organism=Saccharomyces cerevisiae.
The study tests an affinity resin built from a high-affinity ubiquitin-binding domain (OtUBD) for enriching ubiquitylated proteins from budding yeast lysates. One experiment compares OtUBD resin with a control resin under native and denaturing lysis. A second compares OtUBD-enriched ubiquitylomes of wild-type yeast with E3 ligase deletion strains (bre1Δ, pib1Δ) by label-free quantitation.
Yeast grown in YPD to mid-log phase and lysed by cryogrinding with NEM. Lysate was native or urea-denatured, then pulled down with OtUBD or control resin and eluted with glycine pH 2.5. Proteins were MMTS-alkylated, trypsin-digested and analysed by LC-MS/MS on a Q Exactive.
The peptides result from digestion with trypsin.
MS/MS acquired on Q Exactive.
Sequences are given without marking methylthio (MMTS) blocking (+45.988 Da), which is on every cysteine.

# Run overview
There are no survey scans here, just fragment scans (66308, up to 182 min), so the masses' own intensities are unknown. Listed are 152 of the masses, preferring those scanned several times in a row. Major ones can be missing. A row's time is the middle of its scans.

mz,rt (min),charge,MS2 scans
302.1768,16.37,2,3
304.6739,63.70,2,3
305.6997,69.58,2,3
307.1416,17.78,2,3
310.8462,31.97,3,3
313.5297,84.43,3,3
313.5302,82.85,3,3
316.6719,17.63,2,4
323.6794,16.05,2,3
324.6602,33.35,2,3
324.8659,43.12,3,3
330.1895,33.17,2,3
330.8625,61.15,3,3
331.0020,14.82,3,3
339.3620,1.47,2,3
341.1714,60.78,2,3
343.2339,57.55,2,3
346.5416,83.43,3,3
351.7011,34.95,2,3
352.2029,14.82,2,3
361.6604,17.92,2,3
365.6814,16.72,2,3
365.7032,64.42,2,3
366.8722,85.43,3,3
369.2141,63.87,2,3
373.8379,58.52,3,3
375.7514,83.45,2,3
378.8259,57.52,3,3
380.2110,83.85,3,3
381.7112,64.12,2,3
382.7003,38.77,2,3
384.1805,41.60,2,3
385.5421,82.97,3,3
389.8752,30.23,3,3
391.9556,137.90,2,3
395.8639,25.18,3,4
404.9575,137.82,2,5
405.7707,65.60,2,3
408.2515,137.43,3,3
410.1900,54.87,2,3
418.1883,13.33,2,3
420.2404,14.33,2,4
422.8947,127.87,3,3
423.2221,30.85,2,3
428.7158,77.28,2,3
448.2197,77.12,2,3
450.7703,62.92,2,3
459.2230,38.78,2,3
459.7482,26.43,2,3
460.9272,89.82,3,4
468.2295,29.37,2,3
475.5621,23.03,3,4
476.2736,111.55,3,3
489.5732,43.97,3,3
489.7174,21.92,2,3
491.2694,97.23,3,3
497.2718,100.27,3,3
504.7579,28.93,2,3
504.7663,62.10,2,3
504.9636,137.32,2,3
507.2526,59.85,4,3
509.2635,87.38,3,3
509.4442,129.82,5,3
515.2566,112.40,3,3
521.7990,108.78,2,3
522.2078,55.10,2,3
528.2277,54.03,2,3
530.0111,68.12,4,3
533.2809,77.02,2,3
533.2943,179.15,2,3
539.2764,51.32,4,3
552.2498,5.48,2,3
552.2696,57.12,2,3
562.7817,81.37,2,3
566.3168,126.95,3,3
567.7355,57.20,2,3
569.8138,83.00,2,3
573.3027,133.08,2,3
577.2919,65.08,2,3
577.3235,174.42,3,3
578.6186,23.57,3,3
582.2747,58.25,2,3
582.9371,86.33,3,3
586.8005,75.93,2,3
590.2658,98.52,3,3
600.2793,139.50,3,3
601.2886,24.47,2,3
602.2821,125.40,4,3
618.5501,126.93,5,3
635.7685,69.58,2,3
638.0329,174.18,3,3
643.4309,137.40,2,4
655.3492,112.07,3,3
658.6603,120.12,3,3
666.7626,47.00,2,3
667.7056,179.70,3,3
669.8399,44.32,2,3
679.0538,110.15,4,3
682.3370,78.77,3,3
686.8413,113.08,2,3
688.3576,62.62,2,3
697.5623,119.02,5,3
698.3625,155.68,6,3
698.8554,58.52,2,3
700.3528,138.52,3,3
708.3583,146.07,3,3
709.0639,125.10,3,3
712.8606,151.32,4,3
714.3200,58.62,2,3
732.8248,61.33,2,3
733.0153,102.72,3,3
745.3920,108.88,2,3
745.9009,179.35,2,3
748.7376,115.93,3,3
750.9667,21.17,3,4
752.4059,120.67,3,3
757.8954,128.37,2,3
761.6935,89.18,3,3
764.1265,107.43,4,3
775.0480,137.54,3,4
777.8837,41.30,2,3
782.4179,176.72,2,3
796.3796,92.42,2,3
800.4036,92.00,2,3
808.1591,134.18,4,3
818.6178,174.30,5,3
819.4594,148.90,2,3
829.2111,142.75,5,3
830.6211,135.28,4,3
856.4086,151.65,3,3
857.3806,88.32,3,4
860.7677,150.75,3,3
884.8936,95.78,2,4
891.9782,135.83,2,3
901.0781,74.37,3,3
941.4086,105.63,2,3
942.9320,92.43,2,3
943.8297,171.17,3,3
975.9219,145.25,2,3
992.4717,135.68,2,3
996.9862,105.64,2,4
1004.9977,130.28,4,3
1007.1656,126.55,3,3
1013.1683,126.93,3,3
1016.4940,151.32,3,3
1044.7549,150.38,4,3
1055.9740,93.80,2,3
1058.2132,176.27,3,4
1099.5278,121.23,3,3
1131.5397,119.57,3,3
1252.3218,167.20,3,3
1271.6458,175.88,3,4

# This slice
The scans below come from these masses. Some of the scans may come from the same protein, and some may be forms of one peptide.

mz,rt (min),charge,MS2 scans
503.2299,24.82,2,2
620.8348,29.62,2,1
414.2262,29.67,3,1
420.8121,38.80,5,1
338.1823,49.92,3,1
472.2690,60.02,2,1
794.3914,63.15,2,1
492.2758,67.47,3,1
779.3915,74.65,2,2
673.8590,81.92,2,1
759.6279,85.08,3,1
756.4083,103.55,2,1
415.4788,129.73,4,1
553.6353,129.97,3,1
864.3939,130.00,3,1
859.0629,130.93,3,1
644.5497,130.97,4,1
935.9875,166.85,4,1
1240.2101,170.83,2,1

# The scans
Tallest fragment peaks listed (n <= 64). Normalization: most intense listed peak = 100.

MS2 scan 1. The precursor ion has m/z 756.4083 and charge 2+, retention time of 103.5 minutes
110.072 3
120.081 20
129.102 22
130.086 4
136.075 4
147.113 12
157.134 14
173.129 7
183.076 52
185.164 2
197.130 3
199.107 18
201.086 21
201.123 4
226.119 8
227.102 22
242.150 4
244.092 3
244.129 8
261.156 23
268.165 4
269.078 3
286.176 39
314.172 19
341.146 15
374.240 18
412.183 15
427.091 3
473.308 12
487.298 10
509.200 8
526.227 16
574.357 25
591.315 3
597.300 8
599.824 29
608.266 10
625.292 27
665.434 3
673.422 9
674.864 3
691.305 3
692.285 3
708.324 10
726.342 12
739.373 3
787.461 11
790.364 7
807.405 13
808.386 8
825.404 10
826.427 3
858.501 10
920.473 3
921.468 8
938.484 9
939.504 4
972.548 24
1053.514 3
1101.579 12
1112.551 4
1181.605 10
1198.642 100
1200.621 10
Best match: [Acetyl]-SAIPENANVTVLNK
Match confidence: 99%
Competing matches: none
From: Nascent polypeptide-associated complex subunit alpha (EGD2, P38879)
Assignments: y1 = 147.113; y2 = 261.156; y3 = 374.240; y4 = 473.308; y5 = 574.357; y6 = 673.422; y7 = 787.461; y8 = 858.501; y9 = 972.548; y10 = 1101.579; y11 = 1198.642; y11^2 = 599.824; b2 = 201.086; b3 = 314.172; y1-H2O = 129.102; y1-NH3 = 130.086; y2-NH3 = 244.129; y11-NH3 = 1181.605; y11-NH3^2 = 591.315; b2-H2O = 183.076; b7-NH3 = 708.324; a3 = 286.176; VT-CO internal = 173.129; PE-CO internal = 199.107; VT internal = 201.123; PE internal = 227.102; EN internal = 244.092; PEN internal = 341.146; PENA internal = 412.183; PENAN internal = 526.227; PENANV internal = 625.292

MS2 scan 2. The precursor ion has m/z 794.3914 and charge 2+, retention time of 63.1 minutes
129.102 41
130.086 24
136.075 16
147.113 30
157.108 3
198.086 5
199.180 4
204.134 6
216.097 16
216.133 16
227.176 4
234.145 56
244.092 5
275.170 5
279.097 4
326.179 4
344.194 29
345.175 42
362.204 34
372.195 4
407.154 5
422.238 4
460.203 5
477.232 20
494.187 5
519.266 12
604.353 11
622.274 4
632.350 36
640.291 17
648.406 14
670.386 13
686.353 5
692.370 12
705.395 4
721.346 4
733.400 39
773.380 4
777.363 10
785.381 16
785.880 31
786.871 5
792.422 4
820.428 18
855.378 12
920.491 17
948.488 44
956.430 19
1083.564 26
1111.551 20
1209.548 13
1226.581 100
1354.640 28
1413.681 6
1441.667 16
Best match: RNTFLTSQYDQSK
Match confidence: 99%
Competing matches: none
From: Transcriptional activator of sulfur metabolism MET4 (MET4, P32389)
Assignments: y1 = 147.113; y2 = 234.145; y3 = 362.204; y4 = 477.232; y5 = 640.291; y7 = 855.378; y8 = 956.430; b3 = 372.195; b4 = 519.266; b5 = 632.350; b6 = 733.400; b7 = 820.428; b8 = 948.488; b9 = 1111.551; b10 = 1226.581; b11 = 1354.640; b12 = 1441.667; b12^2 = 721.346; y1-H2O = 129.102; y1-NH3 = 130.086; y2-H2O = 216.133; y3-H2O = 344.194; y3-NH3 = 345.175; y4-NH3 = 460.203; y5-H2O = 622.274; y12-H2O = 1413.681; b10-NH3 = 1209.548; a5 = 604.353; a8 = 920.491; precursor-H2O^2 = 785.381; precursor-NH3^2 = 785.880; NT-H2O internal = 198.086; NT internal = 216.097; DQ internal = 244.092; YD internal = 279.097; QYD internal = 407.154; SQYD internal = 494.187; Imm-Y = 136.075

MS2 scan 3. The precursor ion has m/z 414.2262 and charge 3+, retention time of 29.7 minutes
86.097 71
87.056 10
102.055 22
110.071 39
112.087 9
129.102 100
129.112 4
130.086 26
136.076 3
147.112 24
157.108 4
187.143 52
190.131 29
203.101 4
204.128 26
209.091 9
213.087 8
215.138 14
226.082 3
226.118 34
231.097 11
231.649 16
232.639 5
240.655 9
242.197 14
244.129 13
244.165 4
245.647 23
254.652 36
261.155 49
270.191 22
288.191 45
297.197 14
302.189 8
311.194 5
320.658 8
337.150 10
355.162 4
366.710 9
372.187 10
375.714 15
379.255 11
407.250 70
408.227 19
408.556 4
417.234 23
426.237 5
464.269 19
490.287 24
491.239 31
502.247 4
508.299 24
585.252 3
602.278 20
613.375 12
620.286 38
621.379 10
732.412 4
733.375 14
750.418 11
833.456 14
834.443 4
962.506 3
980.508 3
Best match: RIHTLETENK
Match confidence: 99%
Competing matches: none
From: Transcriptional activator of sulfur metabolism MET4 (MET4, P32389)
Assignments: y1 = 147.112; y2 = 261.155; y4 = 491.239; y5 = 620.286; y6 = 733.375; b2 = 270.191; b3 = 407.250; b3^2 = 204.128; b4 = 508.299; b4^2 = 254.652; b5 = 621.379; b5^2 = 311.194; b6 = 750.418; b6^2 = 375.714; b7^2 = 426.237; b8 = 980.508; y1-H2O = 129.102; y1-NH3 = 130.086; y2-NH3 = 244.129; y3-H2O = 372.187; y5-H2O = 602.278; b4-H2O = 490.287; b4-H2O^2 = 245.647; b5-H2O^2 = 302.189; b6-H2O = 732.412; b6-H2O^2 = 366.710; b7-H2O = 833.456; b7-NH3 = 834.443; b7-H2O^2 = 417.234; b8-H2O = 962.506; a1 = 129.112; a2 = 242.197; a3 = 379.255; precursor-H2O^3 = 408.227; TL-CO internal = 187.143; ET-CO internal = 203.101; ET-H2O internal = 213.087; TL internal = 215.138; ET internal = 231.097; Imm-L/I = 86.097; Imm-N = 87.056; Imm-E = 102.055; Imm-H = 110.071; Imm-R-NH3 = 112.087

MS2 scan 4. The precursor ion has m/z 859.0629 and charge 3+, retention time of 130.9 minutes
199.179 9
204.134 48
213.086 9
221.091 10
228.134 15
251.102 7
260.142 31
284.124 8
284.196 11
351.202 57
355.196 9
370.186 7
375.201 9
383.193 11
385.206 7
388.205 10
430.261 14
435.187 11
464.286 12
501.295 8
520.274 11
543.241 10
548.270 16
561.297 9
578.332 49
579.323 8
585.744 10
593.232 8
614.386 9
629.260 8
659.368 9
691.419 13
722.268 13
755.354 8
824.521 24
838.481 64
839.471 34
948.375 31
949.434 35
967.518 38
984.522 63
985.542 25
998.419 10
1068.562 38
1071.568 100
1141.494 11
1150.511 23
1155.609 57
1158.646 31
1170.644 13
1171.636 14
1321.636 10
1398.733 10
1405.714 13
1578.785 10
Best match: MKQEQSHEGDSYSTEFINLFGK
Match confidence: 99%
Competing matches: none
From: Transcriptional activator of sulfur metabolism MET4 (MET4, P32389)
Assignments: y2 = 204.134; y3 = 351.202; y4 = 464.286; y5 = 578.332; y6 = 691.419; y7 = 838.481; y8 = 967.518; y9 = 1068.562; y10 = 1155.609; y12 = 1405.714; b2 = 260.142; b3 = 388.205; b8 = 998.419; b10^2 = 585.744; b11^2 = 629.260; y5-NH3 = 561.297; b3-H2O = 370.186; IN internal = 228.134; SY internal = 251.102; FIN internal = 375.201

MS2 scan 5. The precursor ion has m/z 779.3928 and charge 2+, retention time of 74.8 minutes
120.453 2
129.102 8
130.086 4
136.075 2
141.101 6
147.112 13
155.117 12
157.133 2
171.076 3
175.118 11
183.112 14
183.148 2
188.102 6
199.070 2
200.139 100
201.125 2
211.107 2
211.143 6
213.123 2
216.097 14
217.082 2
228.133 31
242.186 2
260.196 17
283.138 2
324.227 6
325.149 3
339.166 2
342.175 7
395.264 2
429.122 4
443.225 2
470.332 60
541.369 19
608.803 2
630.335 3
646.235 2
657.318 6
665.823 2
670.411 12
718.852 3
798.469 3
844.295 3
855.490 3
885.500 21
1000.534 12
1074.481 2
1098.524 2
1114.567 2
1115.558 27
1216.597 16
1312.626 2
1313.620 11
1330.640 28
Best match: NINTN[Deamidated]DSQEAPILK
Match confidence: 99%
Competing matches: none
From: Transcriptional activator of sulfur metabolism MET4 (MET4, P32389)
Assignments: y1 = 147.112; y2 = 260.196; y4 = 470.332; y5 = 541.369; y6 = 670.411; y7 = 798.469; y8 = 885.500; y9 = 1000.534; y10 = 1115.558; y11 = 1216.597; y11^2 = 608.803; y12 = 1330.640; y12^2 = 665.823; b2 = 228.133; b3 = 342.175; b4 = 443.225; y1-H2O = 129.102; y1-NH3 = 130.086; y2-H2O = 242.186; y10-NH3 = 1098.524; y12-H2O = 1312.626; y12-NH3 = 1313.620; y12-NH3^2 = 657.318; b2-NH3 = 211.107; b3-NH3 = 325.149; a2 = 200.139; PI-CO internal = 183.148; NT-CO internal = 188.102; TN[Deamidated]-H2O internal = 199.070; PI internal = 211.143; NT internal = 216.097; TN[Deamidated] internal = 217.082; PIL internal = 324.227; APIL internal = 395.264

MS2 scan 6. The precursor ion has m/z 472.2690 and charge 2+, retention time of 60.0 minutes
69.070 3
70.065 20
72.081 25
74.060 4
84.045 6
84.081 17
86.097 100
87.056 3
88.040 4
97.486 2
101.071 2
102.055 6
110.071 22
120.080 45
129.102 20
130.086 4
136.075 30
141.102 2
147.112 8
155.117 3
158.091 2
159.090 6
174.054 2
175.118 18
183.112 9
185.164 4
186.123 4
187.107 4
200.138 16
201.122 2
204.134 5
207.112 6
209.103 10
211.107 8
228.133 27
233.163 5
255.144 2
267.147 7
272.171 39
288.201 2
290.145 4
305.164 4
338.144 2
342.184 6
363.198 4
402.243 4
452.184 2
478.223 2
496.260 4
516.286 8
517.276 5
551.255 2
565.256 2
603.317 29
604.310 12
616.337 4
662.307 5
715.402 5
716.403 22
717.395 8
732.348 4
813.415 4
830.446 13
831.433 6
Best match: INISNNIR
Match confidence: 99%
Competing matches: none
From: PAB1-binding protein 2 (PBP2, P38151)
Assignments: y1 = 175.118; y2 = 288.201; y3 = 402.243; y4 = 516.286; y5 = 603.317; y6 = 716.403; y7 = 830.446; b2 = 228.133; y1-NH3 = 158.091; y7-NH3 = 813.415; b2-NH3 = 211.107; a2 = 200.138; Imm-L/I = 86.097; Imm-N = 87.056

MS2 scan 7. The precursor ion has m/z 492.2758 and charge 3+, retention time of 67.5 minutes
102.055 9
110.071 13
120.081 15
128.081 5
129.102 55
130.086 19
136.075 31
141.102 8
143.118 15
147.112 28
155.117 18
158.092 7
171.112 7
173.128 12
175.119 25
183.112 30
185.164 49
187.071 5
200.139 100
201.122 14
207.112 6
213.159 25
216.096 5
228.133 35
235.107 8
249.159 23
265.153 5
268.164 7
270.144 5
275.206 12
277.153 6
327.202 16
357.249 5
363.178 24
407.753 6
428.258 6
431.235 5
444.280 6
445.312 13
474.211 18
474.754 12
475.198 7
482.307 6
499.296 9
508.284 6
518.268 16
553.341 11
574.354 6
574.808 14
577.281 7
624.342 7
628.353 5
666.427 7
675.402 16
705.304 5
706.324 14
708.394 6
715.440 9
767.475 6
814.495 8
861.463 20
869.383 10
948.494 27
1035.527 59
Best match: NLVLSSGETEGIKK
Match confidence: 99%
Competing matches: none
From: Transcriptional activator of sulfur metabolism MET4 (MET4, P32389)
Assignments: y1 = 147.112; y2 = 275.206; y4 = 445.312; y5 = 574.354; y6 = 675.402; y8 = 861.463; y8^2 = 431.235; y9 = 948.494; y9^2 = 474.754; y10 = 1035.527; y10^2 = 518.268; y11^2 = 574.808; y12^2 = 624.342; b2 = 228.133; b3 = 327.202; y1-H2O = 129.102; y1-NH3 = 130.086; a2 = 200.139; GI-CO internal = 143.118; GI internal = 171.112; LS-CO internal = 173.128; LS-H2O internal = 183.112; LV-CO internal = 185.164; GE internal = 187.071; LS internal = 201.122; LV internal = 213.159; Imm-E = 102.055

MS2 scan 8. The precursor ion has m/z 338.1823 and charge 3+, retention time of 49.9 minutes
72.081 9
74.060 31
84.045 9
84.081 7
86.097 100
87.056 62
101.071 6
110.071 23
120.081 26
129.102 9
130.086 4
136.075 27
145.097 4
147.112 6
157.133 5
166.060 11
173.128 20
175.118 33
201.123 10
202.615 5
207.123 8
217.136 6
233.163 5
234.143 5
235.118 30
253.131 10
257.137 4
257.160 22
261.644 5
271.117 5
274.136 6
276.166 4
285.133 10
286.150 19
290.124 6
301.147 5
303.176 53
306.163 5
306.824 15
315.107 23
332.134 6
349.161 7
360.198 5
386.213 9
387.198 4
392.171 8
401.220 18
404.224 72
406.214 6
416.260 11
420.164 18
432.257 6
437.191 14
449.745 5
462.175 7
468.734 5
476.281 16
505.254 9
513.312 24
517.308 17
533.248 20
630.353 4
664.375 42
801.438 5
Best match: NPHFLTQR
Match confidence: 99%
Competing matches: none
From: Transcriptional activator of sulfur metabolism MET4 (MET4, P32389)
Assignments: y1 = 175.118; y2 = 303.176; y3 = 404.224; y3^2 = 202.615; y4 = 517.308; y5 = 664.375; y6 = 801.438; y6^2 = 401.220; y7^2 = 449.745; b3 = 349.161; y2-NH3 = 286.150; y3-H2O = 386.213; y3-NH3 = 387.198; b3-NH3 = 332.134; a1 = 87.056; PH-CO internal = 207.123; PH internal = 235.118; HF-CO internal = 257.137; HF internal = 285.133; Imm-T = 74.060; Imm-Q-NH3 = 84.045; Imm-L/I = 86.097; Imm-Q = 101.071; Imm-H = 110.071; Imm-F = 120.081

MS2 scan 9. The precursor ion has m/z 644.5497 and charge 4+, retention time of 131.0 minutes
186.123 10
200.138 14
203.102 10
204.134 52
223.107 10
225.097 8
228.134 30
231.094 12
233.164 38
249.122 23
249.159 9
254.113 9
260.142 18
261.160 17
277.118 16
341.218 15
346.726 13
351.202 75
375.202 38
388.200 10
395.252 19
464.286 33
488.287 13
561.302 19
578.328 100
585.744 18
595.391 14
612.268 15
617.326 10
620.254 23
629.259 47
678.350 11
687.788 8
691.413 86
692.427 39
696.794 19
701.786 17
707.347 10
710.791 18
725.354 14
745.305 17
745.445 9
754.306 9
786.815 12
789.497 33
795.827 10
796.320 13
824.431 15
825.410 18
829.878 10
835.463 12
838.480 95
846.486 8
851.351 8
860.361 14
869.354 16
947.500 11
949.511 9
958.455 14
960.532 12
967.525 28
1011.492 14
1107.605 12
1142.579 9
The same neutral mass as scan 4, at another charge and at about the same time. Shared peaks include that scan's b11^2, y2, y3, y4, y5, y6, y7 and y8.
Best match: MKQEQSHEGDSYSTEFINLFGK
Match confidence: 99%
Competing matches: none
From: Transcriptional activator of sulfur metabolism MET4 (MET4, P32389)
Assignments: y2 = 204.134; y3 = 351.202; y4 = 464.286; y5 = 578.328; y6 = 691.413; y7 = 838.480; y8 = 967.525; b2 = 260.142; b3 = 388.200; b10^2 = 585.744; b11^2 = 629.259; b12^2 = 710.791; b13^2 = 754.306; b15^2 = 869.354; y2-H2O = 186.123; y5-NH3 = 561.302; y8-H2O = 949.511; b11-H2O^2 = 620.254; b12-H2O^2 = 701.786; b13-H2O^2 = 745.305; b14-H2O^2 = 795.827; b14-NH3^2 = 796.320; IN-CO internal = 200.138; SH internal = 225.097; IN internal = 228.134; FI-CO internal = 233.164; EF-CO internal = 249.122; FI internal = 261.160; EF internal = 277.118; INL internal = 341.218; FIN internal = 375.202; FINL internal = 488.287

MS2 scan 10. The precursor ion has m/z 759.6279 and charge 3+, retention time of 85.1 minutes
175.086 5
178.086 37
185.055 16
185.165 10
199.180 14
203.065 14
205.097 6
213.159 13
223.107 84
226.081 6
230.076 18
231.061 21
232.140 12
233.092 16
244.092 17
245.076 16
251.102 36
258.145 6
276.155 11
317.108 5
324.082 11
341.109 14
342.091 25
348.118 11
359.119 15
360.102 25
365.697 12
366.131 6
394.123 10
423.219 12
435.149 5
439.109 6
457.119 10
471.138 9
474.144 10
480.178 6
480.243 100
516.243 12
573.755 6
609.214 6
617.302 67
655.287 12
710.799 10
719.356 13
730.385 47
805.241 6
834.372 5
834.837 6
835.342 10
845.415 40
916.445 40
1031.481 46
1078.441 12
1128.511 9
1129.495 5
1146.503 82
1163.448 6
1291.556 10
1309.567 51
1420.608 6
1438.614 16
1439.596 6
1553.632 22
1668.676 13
Best match: YSDNEDDEYDDADLHGFEK
Match confidence: 99%
Competing matches: none
From: Transcriptional activator of sulfur metabolism MET4 (MET4, P32389)
Assignments: y2 = 276.155; y3 = 423.219; y4 = 480.243; y5 = 617.302; y6 = 730.385; y6^2 = 365.697; y7 = 845.415; y8 = 916.445; y9 = 1031.481; y9^2 = 516.243; y10 = 1146.503; y10^2 = 573.755; y11 = 1309.567; y11^2 = 655.287; y12 = 1438.614; y13 = 1553.632; y14 = 1668.676; y14^2 = 834.837; b2 = 251.102; b3 = 366.131; b4 = 480.178; b5 = 609.214; y2-H2O = 258.145; y11-H2O = 1291.556; y12-H2O = 1420.608; y12-H2O^2 = 710.799; b2-H2O = 233.092; b3-H2O = 348.118; a2 = 223.107; SD-H2O internal = 185.055; SD internal = 203.065; GF internal = 205.097; NE-H2O internal = 226.081; DN internal = 230.076; DD internal = 231.061; NE internal = 244.092; ED internal = 245.076; SDN internal = 317.108; DNE-H2O internal = 341.109; EDD-H2O internal = 342.091; DNE internal = 359.119; EDD internal = 360.102; YDD internal = 394.123; DNED internal = 474.144; y14^2+i = 835.342

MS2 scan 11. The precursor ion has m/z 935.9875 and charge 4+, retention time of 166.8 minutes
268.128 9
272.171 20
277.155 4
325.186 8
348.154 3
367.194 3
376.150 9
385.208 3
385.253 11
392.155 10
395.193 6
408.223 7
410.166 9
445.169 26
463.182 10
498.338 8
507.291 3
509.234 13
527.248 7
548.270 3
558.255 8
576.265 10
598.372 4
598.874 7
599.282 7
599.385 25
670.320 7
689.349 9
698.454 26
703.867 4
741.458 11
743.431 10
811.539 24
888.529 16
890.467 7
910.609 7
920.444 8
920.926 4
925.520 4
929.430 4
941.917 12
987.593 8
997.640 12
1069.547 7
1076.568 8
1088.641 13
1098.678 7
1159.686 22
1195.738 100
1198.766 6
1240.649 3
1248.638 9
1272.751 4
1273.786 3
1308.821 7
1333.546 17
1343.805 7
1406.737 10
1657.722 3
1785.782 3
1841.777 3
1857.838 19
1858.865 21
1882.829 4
Best match: VDSNSDNNSSNKAPNITVPDYSIIPTSVLVTLLPR
Match confidence: 90%
Competing matches: none
From: Transcriptional activator of sulfur metabolism MET4 (MET4, P32389)
Assignments: y2 = 272.171; y3 = 385.253; y4 = 498.338; y5 = 599.385; y6 = 698.454; y7 = 811.539; y8 = 910.609; y9 = 997.640; y10 = 1098.678; y11 = 1195.738; y11^2 = 598.372; y12 = 1308.821; b13 = 1333.546; b16 = 1657.722; b18 = 1857.838; b18^2 = 929.430; PNI internal = 325.186; PDY internal = 376.150; PTSV internal = 385.208; PDYS internal = 463.182; PDYSI internal = 576.265; PDYSII internal = 689.349

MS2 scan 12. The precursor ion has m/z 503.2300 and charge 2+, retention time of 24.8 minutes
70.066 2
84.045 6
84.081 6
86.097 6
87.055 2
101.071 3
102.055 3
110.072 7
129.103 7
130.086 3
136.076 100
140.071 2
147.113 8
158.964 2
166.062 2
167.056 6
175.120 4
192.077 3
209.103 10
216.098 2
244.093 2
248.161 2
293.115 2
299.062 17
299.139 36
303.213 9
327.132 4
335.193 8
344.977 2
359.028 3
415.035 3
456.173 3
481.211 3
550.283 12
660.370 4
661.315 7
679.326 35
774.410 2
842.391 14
Best match: YYESQSTK
Match confidence: 99%
Competing matches: none
From: Cholinephosphotransferase 1 (CPT1, P17898)
Assignments: y1 = 147.113; y2 = 248.161; y3 = 335.193; y5 = 550.283; y6 = 679.326; y7 = 842.391; b2 = 327.132; b3 = 456.173; y1-H2O = 129.103; y1-NH3 = 130.086; y6-H2O = 661.315; a2 = 299.139; SQ internal = 216.098; YE internal = 293.115; Imm-E-H2O = 84.045; Imm-K-NH3 = 84.081; Imm-Q = 101.071; Imm-E = 102.055; Imm-Y = 136.076

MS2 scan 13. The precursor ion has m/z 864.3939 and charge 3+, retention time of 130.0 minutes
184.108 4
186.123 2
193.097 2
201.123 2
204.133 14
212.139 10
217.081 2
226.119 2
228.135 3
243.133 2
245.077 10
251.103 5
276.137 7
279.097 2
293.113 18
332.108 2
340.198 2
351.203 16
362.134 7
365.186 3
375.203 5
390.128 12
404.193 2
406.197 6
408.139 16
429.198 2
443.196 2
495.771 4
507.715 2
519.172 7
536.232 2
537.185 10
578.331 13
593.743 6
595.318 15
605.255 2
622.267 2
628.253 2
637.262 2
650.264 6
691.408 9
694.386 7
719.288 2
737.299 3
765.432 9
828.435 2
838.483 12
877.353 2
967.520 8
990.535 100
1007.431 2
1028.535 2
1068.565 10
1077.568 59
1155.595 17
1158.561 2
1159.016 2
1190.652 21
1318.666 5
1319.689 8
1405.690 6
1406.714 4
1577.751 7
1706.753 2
Against scan 9, the neutral mass is about 15.99 Da heavier. Shared peaks include scan 9's y2, y3, y5, y6, y7 and y8. Shifted by that mass, divided by the ion's charge: that scan's b2 to 276.137, b3 to 404.193, b10^2 to 593.743, b11^2 to 637.262, b15^2 to 877.353.
Best match: M[Oxidation]KQEQSHEGDSYSTEFINLFGK
Match confidence: 99%
Competing matches: none
From: Transcriptional activator of sulfur metabolism MET4 (MET4, P32389)
Assignments: y2 = 204.133; y3 = 351.203; y5 = 578.331; y6 = 691.408; y7 = 838.483; y8 = 967.520; y9 = 1068.565; y10 = 1155.595; y11 = 1318.666; y12 = 1405.690; y14 = 1577.751; b2 = 276.137; b3 = 404.193; b7^2 = 443.196; b8^2 = 507.715; b9^2 = 536.232; b10^2 = 593.743; b11^2 = 637.262; b15^2 = 877.353; b17^2 = 1007.431; y2-H2O = 186.123; b2-CH4SO = 212.139; b3-CH4SO = 340.198; b11-H2O^2 = 628.253; FIN internal = 375.203

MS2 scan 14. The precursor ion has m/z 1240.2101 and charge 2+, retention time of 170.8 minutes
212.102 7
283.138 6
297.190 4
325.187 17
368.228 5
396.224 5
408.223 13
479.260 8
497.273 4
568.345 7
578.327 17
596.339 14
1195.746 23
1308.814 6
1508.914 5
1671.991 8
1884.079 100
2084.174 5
Best match: APNITVPDYSIIPTSVLVTLLPR
Match confidence: 90%
Competing matches: none
From: Transcriptional activator of sulfur metabolism MET4 (MET4, P32389)
Assignments: y11 = 1195.746; y12 = 1308.814; y14 = 1508.914; y15 = 1671.991; y17 = 1884.079; y19 = 2084.174; b3 = 283.138; b4 = 396.224; b5 = 497.273; b6 = 596.339; y3-NH3 = 368.228; b5-H2O = 479.260; b6-H2O = 578.327; a6 = 568.345; PN internal = 212.102; PNI internal = 325.187

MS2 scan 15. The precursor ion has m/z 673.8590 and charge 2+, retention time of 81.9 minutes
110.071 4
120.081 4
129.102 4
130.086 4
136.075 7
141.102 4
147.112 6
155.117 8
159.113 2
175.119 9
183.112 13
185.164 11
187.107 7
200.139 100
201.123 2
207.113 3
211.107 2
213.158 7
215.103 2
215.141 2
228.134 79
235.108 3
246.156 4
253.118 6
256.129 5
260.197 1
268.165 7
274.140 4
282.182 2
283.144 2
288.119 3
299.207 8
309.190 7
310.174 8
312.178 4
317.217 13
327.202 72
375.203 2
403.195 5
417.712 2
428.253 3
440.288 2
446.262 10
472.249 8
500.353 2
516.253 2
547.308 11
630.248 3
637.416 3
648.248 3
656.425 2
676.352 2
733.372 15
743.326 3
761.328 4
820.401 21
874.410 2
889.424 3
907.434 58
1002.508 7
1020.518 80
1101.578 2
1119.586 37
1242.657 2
Relative to scan 7, the neutral mass is about 128.10 Da lighter. The peaks in common include scan 7's b2, b3 and y1. Shifted by that mass: that scan's y4 to 317.217 (y3 here), y5 to 446.262 (y4 here), y6 to 547.308 (y5 here), y8 to 733.372 (y7 here), y9 to 820.401 (y8 here).
Best match: NLVLSSGETEGIK
Match confidence: 99%
Competing matches: none
From: Transcriptional activator of sulfur metabolism MET4 (MET4, P32389)
Assignments: y1 = 147.112; y2 = 260.197; y3 = 317.217; y4 = 446.262; y5 = 547.308; y6 = 676.352; y7 = 733.372; y8 = 820.401; y9 = 907.434; y10 = 1020.518; y11 = 1119.586; b2 = 228.134; b3 = 327.202; b4 = 440.288; y1-H2O = 129.102; y1-NH3 = 130.086; y4-H2O = 428.253; y9-H2O = 889.424; y10-H2O = 1002.508; y11-H2O = 1101.578; b2-NH3 = 211.107; b3-H2O = 309.190; b3-NH3 = 310.174; a2 = 200.139; a3 = 299.207; LS-H2O internal = 183.112; LV-CO internal = 185.164; LS internal = 201.123; LV internal = 213.158; GET internal = 288.119

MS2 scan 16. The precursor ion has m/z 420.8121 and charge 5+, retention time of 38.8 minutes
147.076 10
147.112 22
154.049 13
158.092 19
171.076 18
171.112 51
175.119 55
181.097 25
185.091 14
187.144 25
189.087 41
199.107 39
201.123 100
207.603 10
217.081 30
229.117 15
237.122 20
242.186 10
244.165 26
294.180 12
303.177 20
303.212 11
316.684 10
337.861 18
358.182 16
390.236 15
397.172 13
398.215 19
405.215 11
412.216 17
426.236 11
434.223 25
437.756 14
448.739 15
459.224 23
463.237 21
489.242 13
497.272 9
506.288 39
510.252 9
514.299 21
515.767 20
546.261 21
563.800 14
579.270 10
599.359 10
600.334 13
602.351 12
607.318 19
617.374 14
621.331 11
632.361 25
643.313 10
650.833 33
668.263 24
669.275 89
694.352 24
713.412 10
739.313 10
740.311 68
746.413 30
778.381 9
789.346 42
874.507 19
Best match: SEPTLNASSSDHKENSLKR
Match confidence: 99%
Competing matches: none
From: Transcriptional activator of sulfur metabolism MET4 (MET4, P32389)
Assignments: y1 = 175.119; y2 = 303.212; y5 = 617.374; y6 = 746.413; y7 = 874.507; y7^2 = 437.756; y8^2 = 506.288; y8^3 = 337.861; y9^2 = 563.800; y10^2 = 607.318; y10^3 = 405.215; y11^2 = 650.833; y11^3 = 434.223; y12^2 = 694.352; y12^3 = 463.237; b2 = 217.081; y1-NH3 = 158.092; y5-H2O = 599.359; y14-NH3^2 = 778.381; b4-H2O = 397.172; b5-H2O = 510.252; a2 = 189.087; PTLN internal = 426.236; PTLNA internal = 497.272

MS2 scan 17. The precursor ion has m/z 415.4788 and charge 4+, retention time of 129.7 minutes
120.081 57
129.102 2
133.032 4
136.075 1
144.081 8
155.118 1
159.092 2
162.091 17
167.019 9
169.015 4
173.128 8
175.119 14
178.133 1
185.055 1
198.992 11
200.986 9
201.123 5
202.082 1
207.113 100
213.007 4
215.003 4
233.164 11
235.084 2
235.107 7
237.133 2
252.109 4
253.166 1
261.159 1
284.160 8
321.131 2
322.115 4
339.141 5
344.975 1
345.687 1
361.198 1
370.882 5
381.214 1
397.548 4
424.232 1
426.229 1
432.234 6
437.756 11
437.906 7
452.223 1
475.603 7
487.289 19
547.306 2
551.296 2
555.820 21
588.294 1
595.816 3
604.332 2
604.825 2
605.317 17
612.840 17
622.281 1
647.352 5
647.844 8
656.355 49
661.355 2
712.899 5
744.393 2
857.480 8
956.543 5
Best match: SFLSNHVLRPFWR
Match confidence: 99%
Competing matches: none
From: Cholinephosphotransferase 1 (CPT1, P17898)
Assignments: y1 = 175.119; y2 = 361.198; y4 = 605.317; y5^2 = 381.214; y6^2 = 437.756; y7^2 = 487.289; y8^2 = 555.820; y8^3 = 370.882; y9^2 = 612.840; y10^2 = 656.355; y10^3 = 437.906; y11^2 = 712.899; y11^3 = 475.603; b2 = 235.107; y4-NH3 = 588.294; y5-NH3 = 744.393; y6-NH3 = 857.480; y7-NH3 = 956.543; y8-NH3^2 = 547.306; y9-NH3^2 = 604.332; y10-H2O^2 = 647.352; y10-NH3^2 = 647.844; a2 = 207.113; LS-CO internal = 173.128; LS internal = 201.123; SN internal = 202.082; FL-CO internal = 233.164; HV internal = 237.133; NH internal = 252.109; FL internal = 261.159; SNH-H2O internal = 321.131; SNH internal = 339.141; LSNH internal = 452.223; Imm-F = 120.081; Imm-W = 159.092

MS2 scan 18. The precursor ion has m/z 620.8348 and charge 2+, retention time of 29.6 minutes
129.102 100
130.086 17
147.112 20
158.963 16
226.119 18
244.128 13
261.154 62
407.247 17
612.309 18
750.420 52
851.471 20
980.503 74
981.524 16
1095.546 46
Same neutral mass as scan 3, at another charge and at about the same time. Recurring here: scan 3's b3, b6, b8, y1 and y2.
Best match: RIHTLETENK
Match confidence: 99%
Competing matches: none
From: Transcriptional activator of sulfur metabolism MET4 (MET4, P32389)
Assignments: y1 = 147.112; y2 = 261.154; b3 = 407.247; b6 = 750.420; b7 = 851.471; b8 = 980.503; y1-H2O = 129.102; y1-NH3 = 130.086; y2-NH3 = 244.128; precursor-NH3^2 = 612.309

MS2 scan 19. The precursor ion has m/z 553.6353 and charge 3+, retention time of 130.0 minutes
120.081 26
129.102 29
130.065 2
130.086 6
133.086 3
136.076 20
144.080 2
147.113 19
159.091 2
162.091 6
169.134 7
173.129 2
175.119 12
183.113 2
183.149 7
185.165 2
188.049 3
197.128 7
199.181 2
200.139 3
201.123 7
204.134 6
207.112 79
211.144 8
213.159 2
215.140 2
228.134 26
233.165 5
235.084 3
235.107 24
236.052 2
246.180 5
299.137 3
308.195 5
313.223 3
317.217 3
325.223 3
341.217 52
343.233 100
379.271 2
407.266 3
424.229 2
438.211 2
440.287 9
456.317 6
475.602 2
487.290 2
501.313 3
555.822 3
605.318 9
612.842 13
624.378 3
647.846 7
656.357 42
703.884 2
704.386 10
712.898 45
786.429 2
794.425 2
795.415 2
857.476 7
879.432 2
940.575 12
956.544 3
Same neutral mass as scan 17, at another charge and at about the same time. Recurring here: scan 17's y1, y4, y7^2, y8^2, y9^2, y10^2, y11^2 and y11^3.
Best match: SFLSNHVLRPFWR
Match confidence: 99%
Competing matches: none
From: Cholinephosphotransferase 1 (CPT1, P17898)
Assignments: y1 = 175.119; y4 = 605.318; y7^2 = 487.290; y8^2 = 555.822; y9^2 = 612.842; y10^2 = 656.357; y11^2 = 712.898; y11^3 = 475.602; y12^2 = 786.429; b2 = 235.107; y6-NH3 = 857.476; y7-NH3 = 956.544; y10-NH3^2 = 647.846; y11-NH3^2 = 704.386; a2 = 207.112; LS-CO internal = 173.129; LS-H2O internal = 183.113; VL-CO internal = 185.165; LS internal = 201.123; VL internal = 213.159; SNHV internal = 438.211; Imm-F = 120.081; Imm-W = 159.091

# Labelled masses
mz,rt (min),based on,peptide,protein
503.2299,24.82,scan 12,YYESQSTK,CPT1
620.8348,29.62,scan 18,RIHTLETENK,MET4
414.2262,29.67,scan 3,RIHTLETENK,MET4
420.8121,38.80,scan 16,SEPTLNASSSDHKENSLKR,MET4
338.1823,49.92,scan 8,NPHFLTQR,MET4
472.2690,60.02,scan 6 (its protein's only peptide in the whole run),INISNNIR,PBP2 (rests on one peptide)
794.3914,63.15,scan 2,RNTFLTSQYDQSK,MET4
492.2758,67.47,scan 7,NLVLSSGETEGIKK,MET4
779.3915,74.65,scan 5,NINTN[Deamidated]DSQEAPILK,MET4
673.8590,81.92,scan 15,NLVLSSGETEGIK,MET4
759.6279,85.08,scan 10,YSDNEDDEYDDADLHGFEK,MET4
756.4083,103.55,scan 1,[Acetyl]-SAIPENANVTVLNK,EGD2
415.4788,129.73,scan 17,SFLSNHVLRPFWR,CPT1
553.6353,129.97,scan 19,SFLSNHVLRPFWR,CPT1
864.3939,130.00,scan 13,M[Oxidation]KQEQSHEGDSYSTEFINLFGK,MET4
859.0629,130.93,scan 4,MKQEQSHEGDSYSTEFINLFGK,MET4
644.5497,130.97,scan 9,MKQEQSHEGDSYSTEFINLFGK,MET4
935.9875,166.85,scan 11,VDSNSDNNSSNKAPNITVPDYSIIPTSVLVTLLPR,MET4
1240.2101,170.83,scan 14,APNITVPDYSIIPTSVLVTLLPR,MET4

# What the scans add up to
- Scans 2, 3, 4, 5, 7, 8, 9, 10, 11, 13, 14, 15, 16 and 18: 11 peptides of Transcriptional activator of sulfur metabolism MET4 (MET4, P32389). These scans cover residues 1-22, 196-216, 330-364, 410-423, 528-546, 563-581, 631-640 and 644-657 of its 672 residues.
- Scans 12, 17 and 19: 2 peptides of Cholinephosphotransferase 1 (CPT1, P17898). These scans cover residues 24-36 and 243-250 of its 393 residues.